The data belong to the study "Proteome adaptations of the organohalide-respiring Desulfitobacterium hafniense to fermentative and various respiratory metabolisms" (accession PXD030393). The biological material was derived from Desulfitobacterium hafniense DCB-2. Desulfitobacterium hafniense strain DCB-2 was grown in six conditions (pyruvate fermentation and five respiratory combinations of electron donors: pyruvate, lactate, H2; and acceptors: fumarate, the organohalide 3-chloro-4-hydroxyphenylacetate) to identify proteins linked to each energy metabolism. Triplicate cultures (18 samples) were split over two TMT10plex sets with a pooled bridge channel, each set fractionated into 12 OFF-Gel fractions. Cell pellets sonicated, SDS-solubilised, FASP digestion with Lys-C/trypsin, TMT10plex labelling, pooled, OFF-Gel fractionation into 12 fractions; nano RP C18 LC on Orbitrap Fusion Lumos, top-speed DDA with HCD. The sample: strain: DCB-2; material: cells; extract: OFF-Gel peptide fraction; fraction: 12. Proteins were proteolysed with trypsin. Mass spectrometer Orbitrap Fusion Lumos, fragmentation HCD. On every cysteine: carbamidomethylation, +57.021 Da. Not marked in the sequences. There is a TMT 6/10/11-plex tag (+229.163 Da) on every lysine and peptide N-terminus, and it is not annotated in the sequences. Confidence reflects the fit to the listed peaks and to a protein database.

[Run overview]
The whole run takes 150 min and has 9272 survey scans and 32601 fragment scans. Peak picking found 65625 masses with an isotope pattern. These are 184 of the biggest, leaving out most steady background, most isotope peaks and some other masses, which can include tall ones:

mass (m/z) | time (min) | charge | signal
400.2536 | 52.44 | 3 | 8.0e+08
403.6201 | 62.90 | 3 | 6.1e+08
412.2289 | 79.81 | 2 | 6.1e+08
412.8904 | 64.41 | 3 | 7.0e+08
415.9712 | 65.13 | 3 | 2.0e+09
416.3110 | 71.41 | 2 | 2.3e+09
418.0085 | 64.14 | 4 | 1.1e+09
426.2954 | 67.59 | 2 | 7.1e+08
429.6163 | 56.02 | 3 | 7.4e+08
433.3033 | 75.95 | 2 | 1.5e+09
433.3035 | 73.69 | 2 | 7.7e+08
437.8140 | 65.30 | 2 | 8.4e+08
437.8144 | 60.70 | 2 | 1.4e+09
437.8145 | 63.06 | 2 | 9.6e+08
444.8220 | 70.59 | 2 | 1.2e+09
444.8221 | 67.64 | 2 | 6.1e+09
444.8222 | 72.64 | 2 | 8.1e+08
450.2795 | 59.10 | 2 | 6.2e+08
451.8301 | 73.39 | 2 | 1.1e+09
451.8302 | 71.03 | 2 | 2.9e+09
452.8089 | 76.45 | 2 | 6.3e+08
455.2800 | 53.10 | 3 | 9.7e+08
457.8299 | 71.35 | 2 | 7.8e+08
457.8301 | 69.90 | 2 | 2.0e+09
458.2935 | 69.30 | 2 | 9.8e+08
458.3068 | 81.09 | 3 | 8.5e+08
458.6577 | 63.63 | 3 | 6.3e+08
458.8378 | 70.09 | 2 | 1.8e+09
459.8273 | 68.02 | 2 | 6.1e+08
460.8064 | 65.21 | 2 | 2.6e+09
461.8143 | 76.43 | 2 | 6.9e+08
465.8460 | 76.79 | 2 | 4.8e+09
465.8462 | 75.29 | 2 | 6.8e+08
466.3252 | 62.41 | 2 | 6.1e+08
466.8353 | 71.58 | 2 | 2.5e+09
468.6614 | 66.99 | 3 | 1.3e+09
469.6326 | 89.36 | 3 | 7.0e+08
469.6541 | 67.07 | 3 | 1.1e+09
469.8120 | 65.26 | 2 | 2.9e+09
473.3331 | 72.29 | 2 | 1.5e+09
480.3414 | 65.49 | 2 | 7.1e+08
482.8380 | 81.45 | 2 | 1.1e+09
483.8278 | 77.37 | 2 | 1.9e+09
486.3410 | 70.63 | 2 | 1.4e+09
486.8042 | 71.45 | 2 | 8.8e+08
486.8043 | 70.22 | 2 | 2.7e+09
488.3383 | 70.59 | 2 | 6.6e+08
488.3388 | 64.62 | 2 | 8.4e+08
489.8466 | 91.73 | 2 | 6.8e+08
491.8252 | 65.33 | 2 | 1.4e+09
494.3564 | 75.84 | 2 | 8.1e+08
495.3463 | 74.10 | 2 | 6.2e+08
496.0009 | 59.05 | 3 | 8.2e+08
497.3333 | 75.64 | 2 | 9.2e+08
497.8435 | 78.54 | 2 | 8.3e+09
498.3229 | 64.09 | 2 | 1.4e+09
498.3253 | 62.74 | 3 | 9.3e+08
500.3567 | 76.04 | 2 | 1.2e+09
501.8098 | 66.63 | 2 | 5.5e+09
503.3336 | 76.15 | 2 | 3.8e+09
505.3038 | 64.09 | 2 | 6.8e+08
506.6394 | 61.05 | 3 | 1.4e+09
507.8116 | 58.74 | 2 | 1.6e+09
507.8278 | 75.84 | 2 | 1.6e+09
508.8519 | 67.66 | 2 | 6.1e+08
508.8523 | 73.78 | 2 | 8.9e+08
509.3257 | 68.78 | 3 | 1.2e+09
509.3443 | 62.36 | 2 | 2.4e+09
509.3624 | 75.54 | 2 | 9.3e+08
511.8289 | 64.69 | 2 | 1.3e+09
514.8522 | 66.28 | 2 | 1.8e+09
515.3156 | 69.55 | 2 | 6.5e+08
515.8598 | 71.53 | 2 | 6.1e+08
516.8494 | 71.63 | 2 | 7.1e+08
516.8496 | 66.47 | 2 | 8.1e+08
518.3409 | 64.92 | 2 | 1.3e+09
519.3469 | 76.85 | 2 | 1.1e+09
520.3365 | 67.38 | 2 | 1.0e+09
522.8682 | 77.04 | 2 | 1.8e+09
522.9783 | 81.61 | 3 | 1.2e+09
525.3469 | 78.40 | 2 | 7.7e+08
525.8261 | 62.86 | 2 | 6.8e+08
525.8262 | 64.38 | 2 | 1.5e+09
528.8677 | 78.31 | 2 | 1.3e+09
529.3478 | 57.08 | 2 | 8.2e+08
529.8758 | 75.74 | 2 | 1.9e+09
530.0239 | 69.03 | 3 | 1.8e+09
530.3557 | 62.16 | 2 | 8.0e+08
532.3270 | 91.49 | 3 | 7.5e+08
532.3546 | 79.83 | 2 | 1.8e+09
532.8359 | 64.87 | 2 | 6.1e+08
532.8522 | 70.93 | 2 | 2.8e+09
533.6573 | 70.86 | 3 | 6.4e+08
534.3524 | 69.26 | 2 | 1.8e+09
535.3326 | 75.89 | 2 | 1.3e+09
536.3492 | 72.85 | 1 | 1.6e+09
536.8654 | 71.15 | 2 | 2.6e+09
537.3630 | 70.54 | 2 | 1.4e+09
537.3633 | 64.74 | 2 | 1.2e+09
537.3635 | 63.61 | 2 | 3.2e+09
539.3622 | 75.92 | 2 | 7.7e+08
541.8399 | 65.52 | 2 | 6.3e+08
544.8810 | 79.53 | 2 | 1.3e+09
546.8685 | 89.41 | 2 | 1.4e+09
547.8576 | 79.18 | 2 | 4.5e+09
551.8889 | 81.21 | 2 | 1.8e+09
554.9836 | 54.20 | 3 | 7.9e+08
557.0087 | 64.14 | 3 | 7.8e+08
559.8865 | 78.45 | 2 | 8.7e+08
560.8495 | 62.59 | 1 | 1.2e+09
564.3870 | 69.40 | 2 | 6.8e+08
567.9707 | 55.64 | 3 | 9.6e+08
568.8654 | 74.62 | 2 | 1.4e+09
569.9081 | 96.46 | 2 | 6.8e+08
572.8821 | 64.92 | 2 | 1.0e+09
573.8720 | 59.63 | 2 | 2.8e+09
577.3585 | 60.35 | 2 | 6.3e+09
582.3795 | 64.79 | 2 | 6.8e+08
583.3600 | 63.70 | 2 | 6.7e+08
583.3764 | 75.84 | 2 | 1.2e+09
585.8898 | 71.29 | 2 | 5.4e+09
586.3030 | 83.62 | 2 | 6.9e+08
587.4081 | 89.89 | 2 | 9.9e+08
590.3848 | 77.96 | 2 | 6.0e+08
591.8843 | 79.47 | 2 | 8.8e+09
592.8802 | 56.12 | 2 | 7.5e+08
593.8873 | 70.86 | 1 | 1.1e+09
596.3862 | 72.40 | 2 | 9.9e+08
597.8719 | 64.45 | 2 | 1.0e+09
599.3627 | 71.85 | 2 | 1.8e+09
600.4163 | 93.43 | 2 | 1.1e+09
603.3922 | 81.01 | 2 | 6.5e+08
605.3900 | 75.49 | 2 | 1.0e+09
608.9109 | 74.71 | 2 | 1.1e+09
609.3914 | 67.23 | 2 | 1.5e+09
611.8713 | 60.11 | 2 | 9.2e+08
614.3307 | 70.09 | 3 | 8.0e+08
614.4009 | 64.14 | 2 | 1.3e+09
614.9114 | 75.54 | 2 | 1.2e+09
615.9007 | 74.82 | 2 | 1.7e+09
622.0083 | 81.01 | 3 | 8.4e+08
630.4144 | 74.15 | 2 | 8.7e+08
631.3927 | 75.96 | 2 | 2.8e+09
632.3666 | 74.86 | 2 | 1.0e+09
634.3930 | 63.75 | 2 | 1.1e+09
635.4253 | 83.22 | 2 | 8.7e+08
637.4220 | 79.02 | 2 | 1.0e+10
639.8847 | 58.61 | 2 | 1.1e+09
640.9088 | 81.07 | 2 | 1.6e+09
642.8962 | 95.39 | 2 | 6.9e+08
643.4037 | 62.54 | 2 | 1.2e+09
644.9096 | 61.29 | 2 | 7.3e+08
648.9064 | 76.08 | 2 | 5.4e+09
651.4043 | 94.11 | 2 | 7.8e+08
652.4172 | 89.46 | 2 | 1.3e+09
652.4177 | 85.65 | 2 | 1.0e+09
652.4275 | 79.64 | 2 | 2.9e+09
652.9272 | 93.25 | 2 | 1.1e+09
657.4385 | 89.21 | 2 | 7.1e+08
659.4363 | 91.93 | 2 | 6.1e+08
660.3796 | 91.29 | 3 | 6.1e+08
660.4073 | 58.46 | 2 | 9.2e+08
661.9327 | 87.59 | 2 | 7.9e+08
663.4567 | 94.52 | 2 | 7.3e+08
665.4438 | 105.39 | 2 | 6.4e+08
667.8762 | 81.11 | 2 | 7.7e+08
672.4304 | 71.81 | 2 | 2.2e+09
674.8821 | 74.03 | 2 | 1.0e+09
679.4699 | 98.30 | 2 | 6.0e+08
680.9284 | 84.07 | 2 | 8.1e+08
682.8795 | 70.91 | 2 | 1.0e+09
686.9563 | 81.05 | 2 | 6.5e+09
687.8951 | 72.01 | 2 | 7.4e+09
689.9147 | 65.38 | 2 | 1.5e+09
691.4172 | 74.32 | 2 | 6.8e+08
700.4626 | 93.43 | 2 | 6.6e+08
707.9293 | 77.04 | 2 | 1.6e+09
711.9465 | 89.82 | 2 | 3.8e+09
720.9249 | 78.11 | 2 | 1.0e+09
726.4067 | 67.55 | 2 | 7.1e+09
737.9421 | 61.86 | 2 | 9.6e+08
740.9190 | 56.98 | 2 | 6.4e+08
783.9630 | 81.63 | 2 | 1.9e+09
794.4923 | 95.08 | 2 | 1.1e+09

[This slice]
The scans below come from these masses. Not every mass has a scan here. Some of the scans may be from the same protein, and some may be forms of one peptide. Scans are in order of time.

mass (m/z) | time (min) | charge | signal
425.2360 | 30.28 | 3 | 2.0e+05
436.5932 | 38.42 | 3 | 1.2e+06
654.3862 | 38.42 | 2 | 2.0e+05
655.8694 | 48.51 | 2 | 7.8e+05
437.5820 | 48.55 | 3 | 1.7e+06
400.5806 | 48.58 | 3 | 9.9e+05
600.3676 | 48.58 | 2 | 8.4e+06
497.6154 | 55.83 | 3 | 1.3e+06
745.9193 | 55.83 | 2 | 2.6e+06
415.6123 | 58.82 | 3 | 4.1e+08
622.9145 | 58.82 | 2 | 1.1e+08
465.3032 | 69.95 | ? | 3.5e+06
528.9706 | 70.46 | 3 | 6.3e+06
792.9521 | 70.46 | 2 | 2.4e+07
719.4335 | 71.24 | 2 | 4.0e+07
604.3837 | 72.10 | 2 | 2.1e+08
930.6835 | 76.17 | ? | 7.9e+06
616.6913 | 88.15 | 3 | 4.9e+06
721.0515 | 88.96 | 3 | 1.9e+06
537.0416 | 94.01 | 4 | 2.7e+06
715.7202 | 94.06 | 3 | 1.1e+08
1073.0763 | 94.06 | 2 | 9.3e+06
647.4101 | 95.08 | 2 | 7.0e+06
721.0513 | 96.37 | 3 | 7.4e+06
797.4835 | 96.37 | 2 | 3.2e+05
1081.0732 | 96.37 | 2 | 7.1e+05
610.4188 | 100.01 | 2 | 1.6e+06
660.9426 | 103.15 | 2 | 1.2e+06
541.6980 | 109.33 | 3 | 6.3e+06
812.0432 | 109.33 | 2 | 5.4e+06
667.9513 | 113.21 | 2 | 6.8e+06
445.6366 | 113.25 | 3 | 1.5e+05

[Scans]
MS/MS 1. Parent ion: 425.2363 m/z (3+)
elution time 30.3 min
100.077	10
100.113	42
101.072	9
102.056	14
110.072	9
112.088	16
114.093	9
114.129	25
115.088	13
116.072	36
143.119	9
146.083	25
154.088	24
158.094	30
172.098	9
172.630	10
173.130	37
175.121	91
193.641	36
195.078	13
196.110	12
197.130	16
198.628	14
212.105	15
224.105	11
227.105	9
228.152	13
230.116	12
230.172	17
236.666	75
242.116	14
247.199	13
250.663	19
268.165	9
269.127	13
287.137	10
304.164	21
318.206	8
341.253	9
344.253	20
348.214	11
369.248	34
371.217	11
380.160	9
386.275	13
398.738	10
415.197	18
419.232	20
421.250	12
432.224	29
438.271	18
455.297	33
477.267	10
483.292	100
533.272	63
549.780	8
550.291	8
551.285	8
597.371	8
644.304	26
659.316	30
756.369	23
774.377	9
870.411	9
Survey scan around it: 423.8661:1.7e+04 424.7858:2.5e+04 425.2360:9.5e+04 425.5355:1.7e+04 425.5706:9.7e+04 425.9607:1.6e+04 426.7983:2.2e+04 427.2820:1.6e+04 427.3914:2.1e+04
First choice: RNP(+15.99)QTQER
How sure: 75%
Assigned peaks: imm(Q) at 101.072; imm(E) at 102.056; imm(R-NH3) at 112.088; y1-NH3 at 158.094; y1 at 175.121; b1++ at 193.641; int. QT-H2O at 212.105; int. QT at 230.116; cleaved tag at 230.172; int. P(+15.99)Q at 242.116; b2++ at 250.663; y2-NH3 at 287.137; y2 at 304.164; b4++ at 371.217; b1 at 386.275; y3-NH3 at 415.197; prec-H2O+++ at 419.232; y3 at 432.224; b2-NH3 at 483.292; y4 at 533.272; b7++ at 550.291; y5-NH3 at 644.304; y6-H2O at 756.369; y6 at 774.377; y7-H2O at 870.411

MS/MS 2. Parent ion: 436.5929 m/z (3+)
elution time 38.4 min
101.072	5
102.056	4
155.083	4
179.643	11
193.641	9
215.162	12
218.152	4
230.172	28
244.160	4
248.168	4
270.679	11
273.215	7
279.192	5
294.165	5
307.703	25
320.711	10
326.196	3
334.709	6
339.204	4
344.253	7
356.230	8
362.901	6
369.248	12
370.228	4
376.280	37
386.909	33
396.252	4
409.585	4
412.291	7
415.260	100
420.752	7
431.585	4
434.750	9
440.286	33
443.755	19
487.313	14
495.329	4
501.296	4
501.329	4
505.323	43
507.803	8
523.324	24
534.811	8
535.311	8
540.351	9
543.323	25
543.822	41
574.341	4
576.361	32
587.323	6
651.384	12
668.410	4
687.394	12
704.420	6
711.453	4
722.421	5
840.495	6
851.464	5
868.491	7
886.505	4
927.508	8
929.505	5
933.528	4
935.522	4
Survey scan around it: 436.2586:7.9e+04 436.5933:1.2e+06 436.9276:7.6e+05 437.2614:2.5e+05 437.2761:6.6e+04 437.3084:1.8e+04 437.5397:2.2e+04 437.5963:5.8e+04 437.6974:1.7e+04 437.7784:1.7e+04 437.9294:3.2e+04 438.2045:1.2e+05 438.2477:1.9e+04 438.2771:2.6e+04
First choice: RAM(+15.99)QAEK
How sure: 99%
Assigned peaks: imm(Q) at 101.072; imm(E) at 102.056; b1++ at 193.641; cleaved tag at 230.172; y2-H2O++ at 244.160; b3-NH3++ at 294.165; y1 at 376.280; prec-CH4SO+++ at 415.260; b2-NH3 at 440.286; y2-H2O at 487.313; y2 at 505.323; b3-CH4SO at 540.351; y3 at 576.361; b3-NH3 at 587.323; b4-CH4SO at 668.410; y4-NH3 at 687.394; y4 at 704.420; y5 at 851.464; b6-CH4SO at 868.491

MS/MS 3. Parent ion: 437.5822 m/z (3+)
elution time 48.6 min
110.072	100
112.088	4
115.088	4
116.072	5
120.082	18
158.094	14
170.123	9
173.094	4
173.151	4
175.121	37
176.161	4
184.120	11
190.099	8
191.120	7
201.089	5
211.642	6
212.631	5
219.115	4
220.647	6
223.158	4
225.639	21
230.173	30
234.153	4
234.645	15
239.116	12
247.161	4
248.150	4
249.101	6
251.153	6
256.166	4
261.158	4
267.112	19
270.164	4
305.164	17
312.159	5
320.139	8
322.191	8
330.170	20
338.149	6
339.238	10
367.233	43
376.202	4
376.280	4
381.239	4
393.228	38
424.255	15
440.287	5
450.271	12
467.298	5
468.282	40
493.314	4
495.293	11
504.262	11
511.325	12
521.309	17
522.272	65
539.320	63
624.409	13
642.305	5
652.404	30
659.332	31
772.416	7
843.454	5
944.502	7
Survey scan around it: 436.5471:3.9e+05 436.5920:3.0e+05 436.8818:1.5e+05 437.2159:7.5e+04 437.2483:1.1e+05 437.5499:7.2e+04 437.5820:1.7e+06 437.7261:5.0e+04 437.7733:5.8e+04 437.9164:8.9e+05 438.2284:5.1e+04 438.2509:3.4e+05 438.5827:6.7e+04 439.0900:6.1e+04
First choice: HTALHEAFR
How sure: 99%
Assigned peaks: imm(H) at 110.072; imm(R-NH3) at 112.088; imm(F) at 120.082; y1-NH3 at 158.094; int. TA at 173.094; y1 at 175.121; b1++ at 184.120; int. AF-CO at 191.120; int. EA at 201.089; int. AF at 219.115; int. LH-CO at 223.158; b2-H2O++ at 225.639; cleaved tag at 230.173; b2++ at 234.645; int. HE-CO at 239.116; int. HE-H2O at 249.101; int. LH at 251.153; b3-H2O++ at 261.158; int. HE at 267.112; b3++ at 270.164; y2-NH3 at 305.164; int. HEA-H2O at 320.139; y2 at 322.191; y5++ at 330.170; int. HEA at 338.149; a1 at 339.238; b1 at 367.233; y3-NH3 at 376.202; y3 at 393.228; a2 at 440.287; b2-H2O at 450.271; b2 at 468.282; y4-H2O at 504.262; a3 at 511.325; b3-H2O at 521.309; y4 at 522.272; b3 at 539.320; a4 at 624.409; y5-NH3 at 642.305; b4 at 652.404; y5 at 659.332; y6 at 772.416; y7 at 843.454; y8 at 944.502

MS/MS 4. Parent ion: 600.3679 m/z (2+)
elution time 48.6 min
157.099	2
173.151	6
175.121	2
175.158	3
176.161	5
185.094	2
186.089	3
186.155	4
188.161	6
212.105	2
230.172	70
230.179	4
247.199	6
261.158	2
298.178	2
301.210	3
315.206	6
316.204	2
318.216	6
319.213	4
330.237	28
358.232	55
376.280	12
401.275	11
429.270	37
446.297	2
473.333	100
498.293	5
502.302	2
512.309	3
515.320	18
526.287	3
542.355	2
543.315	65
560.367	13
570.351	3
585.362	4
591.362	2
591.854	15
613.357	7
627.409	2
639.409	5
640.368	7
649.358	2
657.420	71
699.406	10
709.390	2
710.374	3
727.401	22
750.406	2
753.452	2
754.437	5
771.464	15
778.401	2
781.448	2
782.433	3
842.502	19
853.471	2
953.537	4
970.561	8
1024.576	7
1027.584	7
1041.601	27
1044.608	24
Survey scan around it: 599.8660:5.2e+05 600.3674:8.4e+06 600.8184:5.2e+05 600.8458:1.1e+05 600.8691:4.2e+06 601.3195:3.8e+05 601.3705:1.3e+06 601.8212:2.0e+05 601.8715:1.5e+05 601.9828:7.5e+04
First choice: QANPSPK
How sure: 99%
Assigned peaks: int. PS-CO at 157.099; int. PS at 185.094; int. AN at 186.089; int. NP at 212.105; cleaved tag at 230.172; a1 at 330.237; b1 at 358.232; y1 at 376.280; a2 at 401.275; b2 at 429.270; y2 at 473.333; a3 at 515.320; b3-NH3 at 526.287; y3-H2O at 542.355; b3 at 543.315; y3 at 560.367; prec-H2O++ at 591.362; prec-NH3++ at 591.854; y4-H2O at 639.409; b4 at 640.368; y4 at 657.420; a5 at 699.406; b5-H2O at 709.390; b5-NH3 at 710.374; b5 at 727.401; y5-H2O at 753.452; y5-NH3 at 754.437; y5 at 771.464; y6 at 842.502

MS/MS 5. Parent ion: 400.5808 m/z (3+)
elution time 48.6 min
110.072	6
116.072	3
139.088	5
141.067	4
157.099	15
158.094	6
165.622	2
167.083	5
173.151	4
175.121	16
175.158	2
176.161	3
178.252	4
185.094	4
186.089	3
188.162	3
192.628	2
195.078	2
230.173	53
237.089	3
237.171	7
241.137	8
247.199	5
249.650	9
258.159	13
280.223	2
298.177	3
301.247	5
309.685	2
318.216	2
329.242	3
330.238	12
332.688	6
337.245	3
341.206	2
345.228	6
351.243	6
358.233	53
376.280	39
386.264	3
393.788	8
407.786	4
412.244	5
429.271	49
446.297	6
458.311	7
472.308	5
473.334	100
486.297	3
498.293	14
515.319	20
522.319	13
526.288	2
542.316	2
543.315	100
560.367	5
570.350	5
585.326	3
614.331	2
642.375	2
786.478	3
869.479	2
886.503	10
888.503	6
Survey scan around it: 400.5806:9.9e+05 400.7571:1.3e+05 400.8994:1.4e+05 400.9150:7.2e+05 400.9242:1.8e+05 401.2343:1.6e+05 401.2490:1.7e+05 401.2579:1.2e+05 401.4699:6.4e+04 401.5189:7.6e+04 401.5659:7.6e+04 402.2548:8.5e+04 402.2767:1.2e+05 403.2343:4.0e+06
Same neutral mass as scan 4, in a different charge state and at about the same time. Recurring here: scan 4's b1, b2, b3, y1, y2 and y3.
First choice: QANPSPK
How sure: 98%
Assigned peaks: int. PS-CO at 157.099; int. AN-CO at 158.094; int. PS-H2O at 167.083; int. PS at 185.094; int. AN at 186.089; cleaved tag at 230.173; y2++ at 237.171; a1 at 330.238; b1 at 358.233; y1 at 376.280; b2-NH3 at 412.244; b2 at 429.271; y2 at 473.334; a3 at 515.319; b3-NH3 at 526.288; b3 at 543.315; y3 at 560.367

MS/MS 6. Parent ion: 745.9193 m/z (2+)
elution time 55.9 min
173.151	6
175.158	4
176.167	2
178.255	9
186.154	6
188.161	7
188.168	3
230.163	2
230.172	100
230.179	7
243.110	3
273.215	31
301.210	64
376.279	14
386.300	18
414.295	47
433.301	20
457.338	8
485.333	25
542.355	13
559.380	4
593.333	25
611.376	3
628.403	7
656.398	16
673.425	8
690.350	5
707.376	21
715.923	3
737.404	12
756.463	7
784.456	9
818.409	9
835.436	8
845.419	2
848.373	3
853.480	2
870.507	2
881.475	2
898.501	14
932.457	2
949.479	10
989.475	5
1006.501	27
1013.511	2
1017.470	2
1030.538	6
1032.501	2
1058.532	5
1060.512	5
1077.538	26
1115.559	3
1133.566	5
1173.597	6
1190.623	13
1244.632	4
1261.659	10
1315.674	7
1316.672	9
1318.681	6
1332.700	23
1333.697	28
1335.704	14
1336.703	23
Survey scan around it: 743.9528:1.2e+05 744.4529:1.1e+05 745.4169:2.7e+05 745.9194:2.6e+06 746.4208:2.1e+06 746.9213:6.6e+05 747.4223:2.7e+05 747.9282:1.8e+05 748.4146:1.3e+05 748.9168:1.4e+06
First choice: ALAGNQNCGK
How sure: 99%
Assigned peaks: cleaved tag at 230.172; int. NQ at 243.110; a1 at 273.215; b1 at 301.210; y1 at 376.279; a2 at 386.300; b2 at 414.295; y2 at 433.301; a3 at 457.338; b3 at 485.333; b4 at 542.355; y3 at 593.333; a5 at 628.403; b5 at 656.398; y4-NH3 at 690.350; y4 at 707.376; prec-NH3++ at 737.404; a6 at 756.463; b6 at 784.456; y5-NH3 at 818.409; y5 at 835.436; a7 at 870.507; b7-NH3 at 881.475; b7 at 898.501; y6-NH3 at 932.457; y6 at 949.479; y7-NH3 at 989.475; y7 at 1006.501; a8 at 1030.538; b8 at 1058.532; y8-NH3 at 1060.512; y8 at 1077.538; b9 at 1115.559; y9-NH3 at 1173.597; y9 at 1190.623

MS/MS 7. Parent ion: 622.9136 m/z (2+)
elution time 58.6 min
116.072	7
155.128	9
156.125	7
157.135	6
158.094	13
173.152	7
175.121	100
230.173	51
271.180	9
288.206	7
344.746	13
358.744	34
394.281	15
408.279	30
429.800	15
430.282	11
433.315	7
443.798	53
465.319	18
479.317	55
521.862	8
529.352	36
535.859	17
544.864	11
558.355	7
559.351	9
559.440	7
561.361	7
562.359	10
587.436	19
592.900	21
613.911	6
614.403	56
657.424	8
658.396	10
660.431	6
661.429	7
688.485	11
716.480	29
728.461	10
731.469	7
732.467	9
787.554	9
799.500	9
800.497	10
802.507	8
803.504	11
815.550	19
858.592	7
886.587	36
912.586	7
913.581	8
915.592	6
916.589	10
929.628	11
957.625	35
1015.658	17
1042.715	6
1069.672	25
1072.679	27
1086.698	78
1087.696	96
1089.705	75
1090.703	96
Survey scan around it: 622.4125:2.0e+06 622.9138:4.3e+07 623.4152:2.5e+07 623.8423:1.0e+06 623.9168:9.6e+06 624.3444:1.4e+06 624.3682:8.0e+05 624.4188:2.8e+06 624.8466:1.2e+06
First choice: KEVAALR
How sure: 99%
Assigned peaks: y1-NH3 at 158.094; y1 at 175.121; cleaved tag at 230.173; y2-NH3 at 271.180; y2 at 288.206; y4 at 430.282; b4++ at 443.798; b5++ at 479.317; y5 at 529.352; b6++ at 535.859; a1 at 559.440; b1 at 587.436; prec-H2O++ at 613.911; prec-NH3++ at 614.403; y6 at 658.396; a2 at 688.485; b2 at 716.480; a3 at 787.554; b3 at 815.550; a4 at 858.592; b4 at 886.587; a5 at 929.628; b5 at 957.625

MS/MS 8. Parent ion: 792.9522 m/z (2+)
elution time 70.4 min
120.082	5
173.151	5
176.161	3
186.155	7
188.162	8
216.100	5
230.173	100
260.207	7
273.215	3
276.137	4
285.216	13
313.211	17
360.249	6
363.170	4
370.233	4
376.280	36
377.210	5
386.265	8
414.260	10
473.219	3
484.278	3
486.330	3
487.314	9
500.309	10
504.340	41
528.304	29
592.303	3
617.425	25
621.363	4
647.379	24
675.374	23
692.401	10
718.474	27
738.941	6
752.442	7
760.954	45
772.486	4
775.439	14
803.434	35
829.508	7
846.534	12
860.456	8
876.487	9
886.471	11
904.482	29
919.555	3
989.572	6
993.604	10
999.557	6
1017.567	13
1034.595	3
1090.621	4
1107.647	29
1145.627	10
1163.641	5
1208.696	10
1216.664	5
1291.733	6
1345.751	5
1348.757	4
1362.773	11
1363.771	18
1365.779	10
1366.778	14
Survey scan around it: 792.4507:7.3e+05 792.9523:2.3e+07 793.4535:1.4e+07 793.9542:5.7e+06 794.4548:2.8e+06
First choice: M(+15.99)TNFQTIQK
How sure: 99%
Assigned peaks: imm(F) at 120.082; cleaved tag at 230.173; int. TNF at 363.170; y1 at 376.280; b1 at 377.210; b2-CH4SO at 414.260; y2-H2O at 486.330; y2-NH3 at 487.314; y2 at 504.340; b3-CH4SO at 528.304; b3 at 592.303; y3 at 617.425; b4-CH4SO at 675.374; y4 at 718.474; prec-CH4SO++ at 760.954; b5-CH4SO at 803.434; y5-NH3 at 829.508; y5 at 846.534; b6-CH4SO at 904.482; y6 at 993.604; b7-CH4SO at 1017.567; y7-NH3 at 1090.621; y7 at 1107.647; b8-CH4SO at 1145.627; y8 at 1208.696

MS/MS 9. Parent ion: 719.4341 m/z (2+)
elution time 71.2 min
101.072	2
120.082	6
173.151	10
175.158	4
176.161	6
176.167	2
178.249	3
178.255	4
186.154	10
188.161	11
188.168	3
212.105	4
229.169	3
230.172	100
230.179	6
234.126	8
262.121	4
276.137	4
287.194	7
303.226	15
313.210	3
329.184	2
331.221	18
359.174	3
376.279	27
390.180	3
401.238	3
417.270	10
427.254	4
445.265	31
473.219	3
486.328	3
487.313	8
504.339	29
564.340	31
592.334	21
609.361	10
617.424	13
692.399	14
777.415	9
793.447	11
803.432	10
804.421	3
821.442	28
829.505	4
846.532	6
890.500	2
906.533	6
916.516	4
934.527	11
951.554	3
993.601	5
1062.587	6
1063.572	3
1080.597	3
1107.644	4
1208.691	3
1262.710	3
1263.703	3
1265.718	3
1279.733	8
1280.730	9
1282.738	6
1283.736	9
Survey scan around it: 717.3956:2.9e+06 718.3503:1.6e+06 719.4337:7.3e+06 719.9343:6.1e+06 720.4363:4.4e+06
Compared with scan 8, the neutral mass is about 147.04 Da lighter. The peaks in common include scan 8's y1, y2, y3, y5, y6 and y7. Moved by the same mass: that scan's b3 to 445.265 (b2 here).
First choice: TNFQTIQK
How sure: 99%
Assigned peaks: imm(Q) at 101.072; imm(F) at 120.082; cleaved tag at 230.172; int. NF-CO at 234.126; int. NF at 262.121; int. FQ at 276.137; a1 at 303.226; b1 at 331.221; y1 at 376.279; int. NFQ at 390.180; a2 at 417.270; b2-H2O at 427.254; b2 at 445.265; y2-H2O at 486.328; y2-NH3 at 487.313; y2 at 504.339; a3 at 564.340; b3 at 592.334; y3 at 617.424; a5 at 793.447; b5-H2O at 803.432; b5-NH3 at 804.421; b5 at 821.442; y5-NH3 at 829.505; y5 at 846.532; a6 at 906.533; b6-H2O at 916.516; b6 at 934.527; y6 at 993.601; b7 at 1062.587; y7 at 1107.644

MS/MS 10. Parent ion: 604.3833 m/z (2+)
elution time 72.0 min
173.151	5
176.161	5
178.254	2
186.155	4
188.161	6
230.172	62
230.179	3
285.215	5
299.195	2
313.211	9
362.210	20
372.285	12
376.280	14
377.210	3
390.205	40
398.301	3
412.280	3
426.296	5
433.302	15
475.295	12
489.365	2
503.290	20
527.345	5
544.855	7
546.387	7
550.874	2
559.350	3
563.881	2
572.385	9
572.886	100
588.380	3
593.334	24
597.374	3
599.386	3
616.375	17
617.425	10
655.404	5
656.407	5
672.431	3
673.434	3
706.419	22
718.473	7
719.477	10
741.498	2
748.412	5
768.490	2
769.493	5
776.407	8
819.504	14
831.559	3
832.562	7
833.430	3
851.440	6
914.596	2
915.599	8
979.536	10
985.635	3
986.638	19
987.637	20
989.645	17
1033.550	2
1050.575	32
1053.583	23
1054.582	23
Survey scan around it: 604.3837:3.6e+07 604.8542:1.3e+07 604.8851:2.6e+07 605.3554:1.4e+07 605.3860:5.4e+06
First choice: M(+15.99)ITAGLK
How sure: 90%
Assigned peaks: cleaved tag at 230.172; y1 at 376.280; b1 at 377.210; b2-CH4SO at 426.296; y2 at 489.365; b3-CH4SO at 527.345; y3 at 546.387; prec-CH4SO++ at 572.385; y4 at 617.425; b5-CH4SO at 655.404; y5 at 718.473; b6-CH4SO at 768.490; y6 at 831.559

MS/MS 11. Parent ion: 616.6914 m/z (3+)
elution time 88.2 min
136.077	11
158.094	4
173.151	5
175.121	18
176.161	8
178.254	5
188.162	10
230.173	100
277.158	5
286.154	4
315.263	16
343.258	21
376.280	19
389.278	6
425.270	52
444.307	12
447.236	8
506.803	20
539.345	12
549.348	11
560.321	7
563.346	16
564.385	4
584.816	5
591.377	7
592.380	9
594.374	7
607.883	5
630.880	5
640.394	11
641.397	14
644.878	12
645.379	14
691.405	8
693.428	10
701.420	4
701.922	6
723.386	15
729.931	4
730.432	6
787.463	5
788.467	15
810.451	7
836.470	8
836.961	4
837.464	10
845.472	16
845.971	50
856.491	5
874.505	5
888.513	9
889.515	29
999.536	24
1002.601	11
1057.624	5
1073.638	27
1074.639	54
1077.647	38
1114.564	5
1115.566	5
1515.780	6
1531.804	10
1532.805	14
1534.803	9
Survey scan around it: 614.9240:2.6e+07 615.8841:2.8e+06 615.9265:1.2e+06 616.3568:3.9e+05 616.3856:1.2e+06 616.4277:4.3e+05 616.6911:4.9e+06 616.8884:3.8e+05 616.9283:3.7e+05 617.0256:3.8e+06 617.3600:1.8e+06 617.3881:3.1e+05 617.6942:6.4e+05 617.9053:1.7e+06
First choice: FKDYIYLGSQR
How sure: 99%
Assigned peaks: imm(Y) at 136.077; y1-NH3 at 158.094; y1 at 175.121; cleaved tag at 230.173; y2-NH3 at 286.154; b3++ at 425.270; y4 at 447.236; b4++ at 506.803; y5 at 560.321; b5++ at 563.346; b6++ at 644.878; b6++ isotope at 645.379; b7++ at 701.420; b7++ isotope at 701.922; y6 at 723.386; b8++ at 729.931; b8++ isotope at 730.432; y7 at 836.470; y8 at 999.536; y9 at 1114.564; y9 isotope at 1115.566

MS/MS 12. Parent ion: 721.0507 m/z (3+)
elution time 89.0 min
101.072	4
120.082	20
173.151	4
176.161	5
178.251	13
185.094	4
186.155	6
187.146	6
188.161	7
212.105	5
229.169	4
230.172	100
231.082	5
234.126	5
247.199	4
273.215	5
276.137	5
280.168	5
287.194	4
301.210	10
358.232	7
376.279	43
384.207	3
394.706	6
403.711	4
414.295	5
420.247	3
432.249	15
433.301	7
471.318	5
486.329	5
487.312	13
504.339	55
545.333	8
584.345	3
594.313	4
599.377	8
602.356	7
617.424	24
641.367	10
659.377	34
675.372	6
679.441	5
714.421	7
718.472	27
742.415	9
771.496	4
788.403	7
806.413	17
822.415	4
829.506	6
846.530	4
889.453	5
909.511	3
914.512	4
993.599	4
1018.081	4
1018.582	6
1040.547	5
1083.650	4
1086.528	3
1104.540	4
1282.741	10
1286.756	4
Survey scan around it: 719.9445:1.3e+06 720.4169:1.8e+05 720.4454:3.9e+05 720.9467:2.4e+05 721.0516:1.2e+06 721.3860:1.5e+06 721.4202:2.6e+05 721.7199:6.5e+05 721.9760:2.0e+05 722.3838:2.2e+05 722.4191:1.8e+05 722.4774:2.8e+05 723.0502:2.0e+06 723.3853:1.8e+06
Relative to scan 8, this peptide measures about 576.24 Da heavier. Shared peaks include that scan's y1, y2, y3, y4, y5 and y6.
First choice: W(+31.99)LGGMM(+15.99)TNFQTIQK
How sure: 85%
Assigned peaks: imm(Q) at 101.072; imm(F) at 120.082; cleaved tag at 230.172; y1 at 376.279; a1 at 420.247; y2-H2O at 486.329; y2-NH3 at 487.312; y2 at 504.339; y3 at 617.424; b4 at 675.372; y4 at 718.472; b5-H2O at 788.403; b5 at 806.413; y5-NH3 at 829.506; y5 at 846.530; b6-CH4SO at 889.453; y6 at 993.599; b8-CH4SO at 1104.540

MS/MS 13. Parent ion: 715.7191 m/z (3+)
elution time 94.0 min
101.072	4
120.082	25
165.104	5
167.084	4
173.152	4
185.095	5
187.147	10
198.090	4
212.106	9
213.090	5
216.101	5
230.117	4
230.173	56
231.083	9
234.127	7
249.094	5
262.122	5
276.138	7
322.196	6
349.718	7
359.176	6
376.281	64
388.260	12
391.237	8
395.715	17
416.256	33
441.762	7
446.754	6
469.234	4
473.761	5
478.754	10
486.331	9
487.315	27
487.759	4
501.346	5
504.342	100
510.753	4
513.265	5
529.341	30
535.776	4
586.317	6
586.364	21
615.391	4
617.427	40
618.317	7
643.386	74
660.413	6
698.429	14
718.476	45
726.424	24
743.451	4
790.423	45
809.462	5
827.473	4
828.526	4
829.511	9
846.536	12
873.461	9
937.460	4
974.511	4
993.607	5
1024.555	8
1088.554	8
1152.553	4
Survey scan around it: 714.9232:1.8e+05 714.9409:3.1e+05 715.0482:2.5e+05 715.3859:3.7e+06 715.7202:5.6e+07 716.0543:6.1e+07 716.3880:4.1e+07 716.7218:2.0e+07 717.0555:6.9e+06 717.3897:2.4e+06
Relative to scan 12, the neutral mass is about 15.99 Da lighter. The peaks in common include that scan's y1, y2, y3, y4, y5 and y6. Shifted by that mass: scan 12's b5 to 790.423.
First choice: WLGGM(+15.99)M(+15.99)TNFQTIQK
How sure: 99%
Assigned peaks: imm(Q) at 101.072; imm(F) at 120.082; int. TN-H2O at 198.090; int. QT-H2O at 212.106; int. TN at 216.101; int. QT at 230.117; cleaved tag at 230.173; int. M(+15.99)T-H2O at 231.083; int. NF-CO at 234.127; int. M(+15.99)T at 249.094; int. NF at 262.122; int. FQ at 276.138; y1 at 376.281; a1 at 388.260; b1 at 416.256; y2-H2O at 486.331; y2-NH3 at 487.315; a2 at 501.346; y2 at 504.342; b2 at 529.341; b3 at 586.364; a4 at 615.391; y3 at 617.427; b4 at 643.386; y4 at 718.476; b5-CH4SO at 726.424; b5 at 790.423; y5-H2O at 828.526; y5-NH3 at 829.511; y5 at 846.536; b6-CH4SO at 873.461; b6 at 937.460; b7-CH4SO at 974.511; y6 at 993.607; b8-CH4SO at 1088.554; b8 at 1152.553

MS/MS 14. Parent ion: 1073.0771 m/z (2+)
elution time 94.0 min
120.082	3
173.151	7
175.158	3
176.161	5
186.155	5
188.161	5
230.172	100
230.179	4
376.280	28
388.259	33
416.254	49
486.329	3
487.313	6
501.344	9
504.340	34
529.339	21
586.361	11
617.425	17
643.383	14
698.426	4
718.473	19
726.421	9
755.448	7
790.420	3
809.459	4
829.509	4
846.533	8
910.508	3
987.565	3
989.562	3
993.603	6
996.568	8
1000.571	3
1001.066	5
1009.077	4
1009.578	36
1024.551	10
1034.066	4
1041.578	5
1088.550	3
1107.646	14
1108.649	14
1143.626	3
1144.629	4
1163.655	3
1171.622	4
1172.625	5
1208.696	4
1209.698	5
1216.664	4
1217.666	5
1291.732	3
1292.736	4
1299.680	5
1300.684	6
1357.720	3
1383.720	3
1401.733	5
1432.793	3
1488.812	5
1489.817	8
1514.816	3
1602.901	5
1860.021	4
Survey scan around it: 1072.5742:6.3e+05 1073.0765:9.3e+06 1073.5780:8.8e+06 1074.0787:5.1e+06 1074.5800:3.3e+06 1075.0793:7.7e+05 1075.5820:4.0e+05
The same neutral mass as scan 13, in a different charge state and at about the same time. Recurring here: scan 13's b4, b5, y1, y2, y3, y4, y5 and y6.
First choice: WLGGM(+15.99)M(+15.99)TNFQTIQK
How sure: 99%
Assigned peaks: imm(F) at 120.082; cleaved tag at 230.172; y1 at 376.280; a1 at 388.259; b1 at 416.254; y2-H2O at 486.329; y2-NH3 at 487.313; a2 at 501.344; y2 at 504.340; b2 at 529.339; b3 at 586.361; y3 at 617.425; b4 at 643.383; y4 at 718.473; b5-CH4SO at 726.421; b5 at 790.420; y5-NH3 at 829.509; y5 at 846.533; y6 at 993.603; b8-CH4SO at 1088.550; y7 at 1107.646; y7 isotope at 1108.649; y8 at 1208.696; y9-CH4SO at 1291.732; y9-CH4SO isotope at 1292.736

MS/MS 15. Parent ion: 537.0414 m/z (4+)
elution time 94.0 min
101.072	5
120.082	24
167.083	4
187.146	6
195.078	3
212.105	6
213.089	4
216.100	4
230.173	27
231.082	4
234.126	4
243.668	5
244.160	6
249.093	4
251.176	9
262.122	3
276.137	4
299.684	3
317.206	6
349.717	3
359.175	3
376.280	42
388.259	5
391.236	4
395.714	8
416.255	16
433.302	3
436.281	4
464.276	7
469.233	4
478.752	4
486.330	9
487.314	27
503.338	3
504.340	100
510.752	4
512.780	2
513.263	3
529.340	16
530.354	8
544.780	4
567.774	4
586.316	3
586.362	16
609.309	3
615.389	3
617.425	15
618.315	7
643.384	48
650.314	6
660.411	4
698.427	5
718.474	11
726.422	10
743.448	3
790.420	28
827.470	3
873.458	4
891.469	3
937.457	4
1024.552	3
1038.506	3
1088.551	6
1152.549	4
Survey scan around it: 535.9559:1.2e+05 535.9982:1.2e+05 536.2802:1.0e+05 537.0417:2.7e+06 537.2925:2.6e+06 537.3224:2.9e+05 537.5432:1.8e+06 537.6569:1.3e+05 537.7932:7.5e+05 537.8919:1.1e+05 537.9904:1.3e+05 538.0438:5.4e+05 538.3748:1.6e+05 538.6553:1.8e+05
The same neutral mass as scan 13, at another charge and at about the same time. The peaks in common include that scan's b4, b5, b6, b8, y1, y2, y3 and y4.
First choice: WLGGM(+15.99)M(+15.99)TNFQTIQK
How sure: 99%
Assigned peaks: imm(Q) at 101.072; imm(F) at 120.082; int. TN at 216.100; cleaved tag at 230.173; int. M(+15.99)T-H2O at 231.082; int. NF-CO at 234.126; y2-NH3++ at 244.160; int. M(+15.99)T at 249.093; int. NF at 262.122; int. FQ at 276.137; y1 at 376.280; a1 at 388.259; b1 at 416.255; y2-H2O at 486.330; y2-NH3 at 487.314; y2 at 504.340; b2 at 529.340; b3 at 586.362; a4 at 615.389; y3 at 617.425; b4 at 643.384; y4 at 718.474; b5-CH4SO at 726.422; b5 at 790.420; b6-CH4SO at 873.458; b6 at 937.457; b7 at 1038.506; b8-CH4SO at 1088.551; b8 at 1152.549

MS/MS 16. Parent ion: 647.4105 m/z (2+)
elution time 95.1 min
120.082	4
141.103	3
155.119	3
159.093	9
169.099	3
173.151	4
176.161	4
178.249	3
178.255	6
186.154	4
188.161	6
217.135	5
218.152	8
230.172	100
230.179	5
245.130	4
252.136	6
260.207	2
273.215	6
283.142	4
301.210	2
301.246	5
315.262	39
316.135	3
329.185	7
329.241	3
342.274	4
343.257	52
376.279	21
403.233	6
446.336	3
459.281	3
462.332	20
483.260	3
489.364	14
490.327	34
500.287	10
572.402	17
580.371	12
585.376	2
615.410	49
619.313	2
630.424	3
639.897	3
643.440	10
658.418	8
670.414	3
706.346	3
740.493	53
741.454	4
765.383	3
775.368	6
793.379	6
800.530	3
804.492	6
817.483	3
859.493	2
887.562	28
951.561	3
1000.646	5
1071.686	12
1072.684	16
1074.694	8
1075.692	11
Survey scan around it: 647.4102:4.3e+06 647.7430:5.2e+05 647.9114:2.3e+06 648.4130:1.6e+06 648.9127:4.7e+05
First choice: IFPAM(+15.99)LK
How sure: 99%
Assigned peaks: imm(F) at 120.082; cleaved tag at 230.172; a1 at 315.262; int. PAM(+15.99) at 316.135; b1 at 343.257; y1 at 376.279; a2 at 462.332; y2 at 489.364; b2 at 490.327; y3-CH4SO at 572.402; prec-CH4SO++ at 615.410; a4 at 630.424; y4-CH4SO at 643.440; b4 at 658.418; y5-CH4SO at 740.493; b5-CH4SO at 741.454; y5 at 804.492; y6-CH4SO at 887.562; y6 at 951.561

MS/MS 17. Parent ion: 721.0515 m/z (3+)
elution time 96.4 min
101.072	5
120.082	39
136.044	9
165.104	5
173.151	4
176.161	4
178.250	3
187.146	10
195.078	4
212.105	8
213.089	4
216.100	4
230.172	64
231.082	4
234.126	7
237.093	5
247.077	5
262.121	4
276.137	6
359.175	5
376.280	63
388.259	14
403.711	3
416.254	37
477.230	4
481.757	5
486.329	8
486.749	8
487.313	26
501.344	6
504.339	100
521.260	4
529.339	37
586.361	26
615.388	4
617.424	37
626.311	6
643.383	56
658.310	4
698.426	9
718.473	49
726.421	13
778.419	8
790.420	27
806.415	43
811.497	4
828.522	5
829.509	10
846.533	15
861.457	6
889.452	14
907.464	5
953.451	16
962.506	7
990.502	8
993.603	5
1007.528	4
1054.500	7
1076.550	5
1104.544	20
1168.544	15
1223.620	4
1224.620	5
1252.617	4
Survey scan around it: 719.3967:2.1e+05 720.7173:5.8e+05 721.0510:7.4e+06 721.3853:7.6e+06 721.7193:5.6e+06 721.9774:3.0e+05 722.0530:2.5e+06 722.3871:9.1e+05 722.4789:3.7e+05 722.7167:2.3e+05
The same precursor as scan 12, but 7 min later. A modification may sit on another residue here, which would move the fragments between the two sites. The peaks in common include that scan's b5, y1, y2, y3, y4, y5 and y6.
First choice: WLGGM(+31.99)M(+15.99)TNFQTIQK
How sure: 90%
Assigned peaks: imm(Q) at 101.072; imm(F) at 120.082; int. TN at 216.100; cleaved tag at 230.172; int. NF-CO at 234.126; int. NF at 262.121; int. FQ at 276.137; y1 at 376.280; a1 at 388.259; b1 at 416.254; y2-H2O at 486.329; y2-NH3 at 487.313; a2 at 501.344; y2 at 504.339; b2 at 529.339; b3 at 586.361; a4 at 615.388; y3 at 617.424; b4 at 643.383; y4 at 718.473; a5 at 778.419; b5 at 806.415; y5-H2O at 828.522; y5-NH3 at 829.509; y5 at 846.533; b6-CH4SO at 889.452; b6 at 953.451; b7-CH4SO at 990.502; y6 at 993.603; b7 at 1054.500; b8-CH4SO at 1104.544; b8 at 1168.544

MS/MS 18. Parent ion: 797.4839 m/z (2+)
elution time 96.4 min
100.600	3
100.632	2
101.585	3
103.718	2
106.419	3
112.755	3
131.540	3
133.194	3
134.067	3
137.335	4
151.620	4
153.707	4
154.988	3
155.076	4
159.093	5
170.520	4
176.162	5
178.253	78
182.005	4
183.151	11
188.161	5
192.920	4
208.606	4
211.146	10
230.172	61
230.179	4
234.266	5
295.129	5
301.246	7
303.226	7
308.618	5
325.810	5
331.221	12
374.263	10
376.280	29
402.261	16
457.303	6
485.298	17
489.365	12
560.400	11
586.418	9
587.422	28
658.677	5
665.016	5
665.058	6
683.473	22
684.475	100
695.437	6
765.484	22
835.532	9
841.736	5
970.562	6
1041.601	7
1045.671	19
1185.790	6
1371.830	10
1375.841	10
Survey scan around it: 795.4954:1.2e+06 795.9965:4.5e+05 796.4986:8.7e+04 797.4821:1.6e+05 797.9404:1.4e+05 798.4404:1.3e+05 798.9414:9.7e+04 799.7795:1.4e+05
First choice: TAM(+15.99)PLFQALK
How sure: 90%
Assigned peaks: cleaved tag at 230.172; a1 at 303.226; b1 at 331.221; a2 at 374.263; y1 at 376.280; b2 at 402.261; b3-CH4SO at 485.298; y2 at 489.365; y3 at 560.400; b5-CH4SO at 695.437; prec-CH4SO++ at 765.484; y5 at 835.532; b7-CH4SO at 970.562; b8-CH4SO at 1041.601; y7 at 1045.671

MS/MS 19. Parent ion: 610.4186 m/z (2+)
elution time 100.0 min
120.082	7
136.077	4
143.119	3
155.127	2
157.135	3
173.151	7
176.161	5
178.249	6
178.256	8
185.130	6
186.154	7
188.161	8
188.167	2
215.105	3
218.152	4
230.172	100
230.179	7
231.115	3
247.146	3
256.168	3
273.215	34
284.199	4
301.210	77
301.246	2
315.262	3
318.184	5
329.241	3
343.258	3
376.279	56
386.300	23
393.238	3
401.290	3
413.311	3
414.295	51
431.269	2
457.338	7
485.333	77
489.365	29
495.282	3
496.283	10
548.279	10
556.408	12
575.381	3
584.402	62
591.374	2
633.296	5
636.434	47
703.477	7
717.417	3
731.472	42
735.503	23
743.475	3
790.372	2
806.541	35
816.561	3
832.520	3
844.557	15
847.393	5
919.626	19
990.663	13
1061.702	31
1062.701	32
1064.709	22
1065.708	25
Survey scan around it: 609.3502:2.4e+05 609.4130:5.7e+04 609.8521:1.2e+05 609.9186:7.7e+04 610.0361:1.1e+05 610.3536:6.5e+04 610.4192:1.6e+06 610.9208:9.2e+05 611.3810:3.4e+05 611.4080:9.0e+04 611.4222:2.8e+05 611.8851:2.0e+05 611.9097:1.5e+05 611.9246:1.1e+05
First choice: AIAVFIK
How sure: 99%
Assigned peaks: imm(F) at 120.082; int. IA-CO at 157.135; int. IA at 185.130; cleaved tag at 230.172; int. VF at 247.146; a1 at 273.215; int. IAV at 284.199; b1 at 301.210; int. AVF at 318.184; y1 at 376.279; a2 at 386.300; b2 at 414.295; int. IAVF at 431.269; a3 at 457.338; b3 at 485.333; y2 at 489.365; a4 at 556.408; b4 at 584.402; y3 at 636.434; a5 at 703.477; b5 at 731.472; y4 at 735.503; y5 at 806.541; a6 at 816.561; b6 at 844.557; y6 at 919.626

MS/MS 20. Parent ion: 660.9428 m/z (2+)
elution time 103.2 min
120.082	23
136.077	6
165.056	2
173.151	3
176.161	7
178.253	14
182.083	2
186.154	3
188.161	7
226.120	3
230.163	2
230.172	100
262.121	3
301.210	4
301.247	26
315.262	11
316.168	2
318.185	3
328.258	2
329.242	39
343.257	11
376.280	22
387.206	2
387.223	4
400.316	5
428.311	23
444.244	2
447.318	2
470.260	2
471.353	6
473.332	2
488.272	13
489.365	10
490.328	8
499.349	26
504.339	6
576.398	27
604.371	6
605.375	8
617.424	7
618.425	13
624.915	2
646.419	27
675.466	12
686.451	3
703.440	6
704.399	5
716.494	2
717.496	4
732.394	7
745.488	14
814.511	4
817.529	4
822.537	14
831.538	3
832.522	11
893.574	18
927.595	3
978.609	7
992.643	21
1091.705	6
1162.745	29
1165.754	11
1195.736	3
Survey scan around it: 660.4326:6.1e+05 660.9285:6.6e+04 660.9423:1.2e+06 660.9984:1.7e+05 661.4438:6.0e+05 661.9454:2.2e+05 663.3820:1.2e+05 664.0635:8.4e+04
First choice: VVAFVSLK
How sure: 99%
Assigned peaks: imm(F) at 120.082; cleaved tag at 230.172; a1 at 301.247; int. VAF at 318.185; b1 at 329.242; y1 at 376.280; a2 at 400.316; b2 at 428.311; a3 at 471.353; y2 at 489.365; b3 at 499.349; y3 at 576.398; a4 at 618.425; b4 at 646.419; y4 at 675.466; a5 at 717.496; b5 at 745.488; b6-H2O at 814.511; y5 at 822.537; b6 at 832.522; y6 at 893.574; b7-H2O at 927.595; y7 at 992.643

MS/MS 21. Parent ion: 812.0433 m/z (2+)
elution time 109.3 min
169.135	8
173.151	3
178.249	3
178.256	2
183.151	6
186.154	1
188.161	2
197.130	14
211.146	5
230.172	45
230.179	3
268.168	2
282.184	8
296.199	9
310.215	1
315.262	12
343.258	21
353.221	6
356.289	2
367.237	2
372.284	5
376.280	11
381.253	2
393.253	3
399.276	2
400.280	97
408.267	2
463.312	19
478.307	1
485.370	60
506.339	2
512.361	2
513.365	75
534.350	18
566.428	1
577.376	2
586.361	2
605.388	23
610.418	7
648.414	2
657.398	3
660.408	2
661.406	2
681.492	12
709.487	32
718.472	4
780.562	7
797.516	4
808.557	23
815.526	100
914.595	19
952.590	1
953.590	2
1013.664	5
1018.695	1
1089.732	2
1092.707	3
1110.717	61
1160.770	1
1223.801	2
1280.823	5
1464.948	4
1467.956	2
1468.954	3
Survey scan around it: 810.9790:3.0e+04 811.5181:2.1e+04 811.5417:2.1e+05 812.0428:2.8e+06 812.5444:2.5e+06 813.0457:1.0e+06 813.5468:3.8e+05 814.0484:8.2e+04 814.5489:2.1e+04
First choice: LGIPVVPIAASK
How sure: 99%
Assigned peaks: int. PV-CO at 169.135; int. IP-CO at 183.151; int. PV at 197.130; int. IP at 211.146; cleaved tag at 230.172; int. GIP at 268.168; int. PIA at 282.184; int. PVV at 296.199; int. IPV at 310.215; a1 at 315.262; b1 at 343.258; int. PIAA at 353.221; int. GIPV at 367.237; a2 at 372.284; y1 at 376.280; int. VPIA at 381.253; int. PVVP at 393.253; b2 at 400.280; y6++ at 408.267; y2 at 463.312; a3 at 485.370; int. PVVPI at 506.339; b3 at 513.365; y3 at 534.350; int. PVVPIA at 577.376; y4 at 605.388; b4 at 610.418; a5 at 681.492; b5 at 709.487; y5 at 718.472; a6 at 780.562; y6-H2O at 797.516; b6 at 808.557; y6 at 815.526; y7 at 914.595; y8 at 1013.664; b8 at 1018.695; b9 at 1089.732; y9-H2O at 1092.707; y9 at 1110.717; b10 at 1160.770; y10 at 1223.801; y11 at 1280.823

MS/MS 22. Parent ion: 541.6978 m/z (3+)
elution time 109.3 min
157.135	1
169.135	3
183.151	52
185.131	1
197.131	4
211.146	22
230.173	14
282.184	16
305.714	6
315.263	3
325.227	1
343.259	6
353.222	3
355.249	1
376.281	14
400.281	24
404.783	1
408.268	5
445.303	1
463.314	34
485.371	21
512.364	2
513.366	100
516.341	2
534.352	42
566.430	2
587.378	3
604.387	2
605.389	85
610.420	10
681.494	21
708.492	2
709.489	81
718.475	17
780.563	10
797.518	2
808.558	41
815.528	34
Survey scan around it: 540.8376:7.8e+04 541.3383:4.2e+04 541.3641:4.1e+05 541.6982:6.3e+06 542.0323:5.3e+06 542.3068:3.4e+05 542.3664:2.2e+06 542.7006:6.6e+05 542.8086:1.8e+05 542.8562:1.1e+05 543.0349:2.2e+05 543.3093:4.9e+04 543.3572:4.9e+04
The same neutral mass as scan 21, at another charge and at about the same time. Recurring here: that scan's b6, y1, y2, y3, y4, y5, y6 and y6++.
First choice: LGIPVVPIAASK
How sure: 99%
Assigned peaks: int. IA-CO at 157.135; int. PV-CO at 169.135; int. IP-CO at 183.151; int. IA at 185.131; int. PV at 197.131; int. IP at 211.146; cleaved tag at 230.173; int. PIA at 282.184; a1 at 315.263; b1 at 343.259; int. PIAA at 353.222; y1 at 376.281; b2 at 400.281; y6++ at 408.268; y2-H2O at 445.303; y2 at 463.314; a3 at 485.371; b3 at 513.366; y3-H2O at 516.341; y3 at 534.352; y4-H2O at 587.378; y4 at 605.389; b4 at 610.420; a5 at 681.494; b5 at 709.489; y5 at 718.475; a6 at 780.563; y6-H2O at 797.518; b6 at 808.558; y6 at 815.528

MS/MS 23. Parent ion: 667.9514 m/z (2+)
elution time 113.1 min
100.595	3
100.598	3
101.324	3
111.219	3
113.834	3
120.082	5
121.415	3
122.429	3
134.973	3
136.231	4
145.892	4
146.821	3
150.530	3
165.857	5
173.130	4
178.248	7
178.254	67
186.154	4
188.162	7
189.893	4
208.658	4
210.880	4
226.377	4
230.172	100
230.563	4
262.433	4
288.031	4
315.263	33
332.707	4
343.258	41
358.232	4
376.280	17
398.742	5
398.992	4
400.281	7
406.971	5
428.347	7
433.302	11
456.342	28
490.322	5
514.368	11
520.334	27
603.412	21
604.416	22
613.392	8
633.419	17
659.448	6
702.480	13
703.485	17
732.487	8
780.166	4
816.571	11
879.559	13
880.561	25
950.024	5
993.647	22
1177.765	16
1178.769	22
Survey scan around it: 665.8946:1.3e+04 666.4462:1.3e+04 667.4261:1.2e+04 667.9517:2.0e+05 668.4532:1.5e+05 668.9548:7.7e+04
First choice: IIFVLSGK
How sure: 99%
Assigned peaks: imm(F) at 120.082; cleaved tag at 230.172; a1 at 315.263; b1 at 343.258; y5-NH3++ at 358.232; y1 at 376.280; a2 at 428.347; y2 at 433.302; b2 at 456.342; y3 at 520.334; b3 at 603.412; y4 at 633.419; b4 at 702.480; y5 at 732.487; y6 at 879.559

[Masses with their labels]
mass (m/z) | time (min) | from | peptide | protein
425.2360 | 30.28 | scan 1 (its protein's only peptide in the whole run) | RNP(+15.99)QTQER (uncertain) | thyX, if the peptide is right (rests on one peptide)
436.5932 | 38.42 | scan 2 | RAM(+15.99)QAEK | ftsZ
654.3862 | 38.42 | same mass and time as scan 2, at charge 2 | RAM(+15.99)QAEK | ftsZ
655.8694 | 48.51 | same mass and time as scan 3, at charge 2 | HTALHEAFR | ftsZ
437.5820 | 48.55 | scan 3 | HTALHEAFR | ftsZ
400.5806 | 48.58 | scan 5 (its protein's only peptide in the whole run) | QANPSPK | RNA binding S1 domain protein (B8FZC7) (rests on one peptide)
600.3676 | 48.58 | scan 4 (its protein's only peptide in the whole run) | QANPSPK | RNA binding S1 domain protein (B8FZC7) (rests on one peptide)
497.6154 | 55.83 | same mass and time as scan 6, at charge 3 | ALAGNQNCGK | Ferrous iron transport protein B (B8G0U1)
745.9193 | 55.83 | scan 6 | ALAGNQNCGK | Ferrous iron transport protein B (B8G0U1)
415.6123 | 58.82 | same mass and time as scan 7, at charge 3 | KEVAALR | rpsB
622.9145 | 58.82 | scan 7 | KEVAALR | rpsB
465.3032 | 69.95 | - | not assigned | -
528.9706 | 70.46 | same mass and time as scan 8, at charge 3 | M(+15.99)TNFQTIQK | rpsB
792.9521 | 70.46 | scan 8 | M(+15.99)TNFQTIQK | rpsB
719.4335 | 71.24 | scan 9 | TNFQTIQK | rpsB
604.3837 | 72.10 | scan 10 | M(+15.99)ITAGLK | ftsZ
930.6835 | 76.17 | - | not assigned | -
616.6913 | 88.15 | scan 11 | FKDYIYLGSQR | Transcriptional regulator, Crp/Fnr family (B8FVW5)
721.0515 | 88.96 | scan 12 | W(+31.99)LGGMM(+15.99)TNFQTIQK | rpsB
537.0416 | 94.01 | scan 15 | WLGGM(+15.99)M(+15.99)TNFQTIQK | rpsB
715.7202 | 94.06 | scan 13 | WLGGM(+15.99)M(+15.99)TNFQTIQK | rpsB
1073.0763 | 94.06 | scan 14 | WLGGM(+15.99)M(+15.99)TNFQTIQK | rpsB
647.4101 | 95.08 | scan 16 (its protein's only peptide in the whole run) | IFPAM(+15.99)LK | Hemolysin A (B8FQ44) (rests on one peptide)
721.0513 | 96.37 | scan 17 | WLGGM(+31.99)M(+15.99)TNFQTIQK | rpsB
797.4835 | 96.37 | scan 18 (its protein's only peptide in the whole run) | TAM(+15.99)PLFQALK | dinB (rests on one peptide)
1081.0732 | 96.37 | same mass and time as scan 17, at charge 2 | WLGGM(+31.99)M(+15.99)TNFQTIQK | rpsB
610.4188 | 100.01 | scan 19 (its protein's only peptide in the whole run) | AIAVFIK | Iron-containing alcohol dehydrogenase (B8FV08) (rests on one peptide)
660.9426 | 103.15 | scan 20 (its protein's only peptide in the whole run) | VVAFVSLK | AMP-dependent synthetase and ligase (B8FQ12) (rests on one peptide)
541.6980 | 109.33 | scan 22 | LGIPVVPIAASK | Ferrous iron transport protein B (B8G0U1)
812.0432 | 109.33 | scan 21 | LGIPVVPIAASK | Ferrous iron transport protein B (B8G0U1)
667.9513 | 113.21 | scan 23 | IIFVLSGK | Transcriptional regulator, Crp/Fnr family (B8FVW5)
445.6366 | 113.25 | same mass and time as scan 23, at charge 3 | IIFVLSGK | Transcriptional regulator, Crp/Fnr family (B8FVW5)

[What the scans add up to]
- Scans 2, 3 and 10: 3 peptides of Cell division protein FtsZ (ftsZ, B8FT51). These scans cover residues 30-36, 143-149 and 176-184 of its 353 residues.
- Scans 6, 21 and 22: 2 peptides of Ferrous iron transport protein B (Dhaf_0292, B8G0U1). These scans cover residues 119-128 and 248-259 of its 784 residues.
- Scans 7, 8, 9, 12, 13, 14, 15 and 17: 4 peptides of Small ribosomal subunit protein uS2 (rpsB, B8FRG5). These scans cover residues 96-109 and 132-138 of its 244 residues.
- Scans 11 and 23: 2 peptides of Transcriptional regulator, Crp/Fnr family (Dhaf_0687, B8FVW5). These scans cover residues 20-30 and 48-55 of its 228 residues.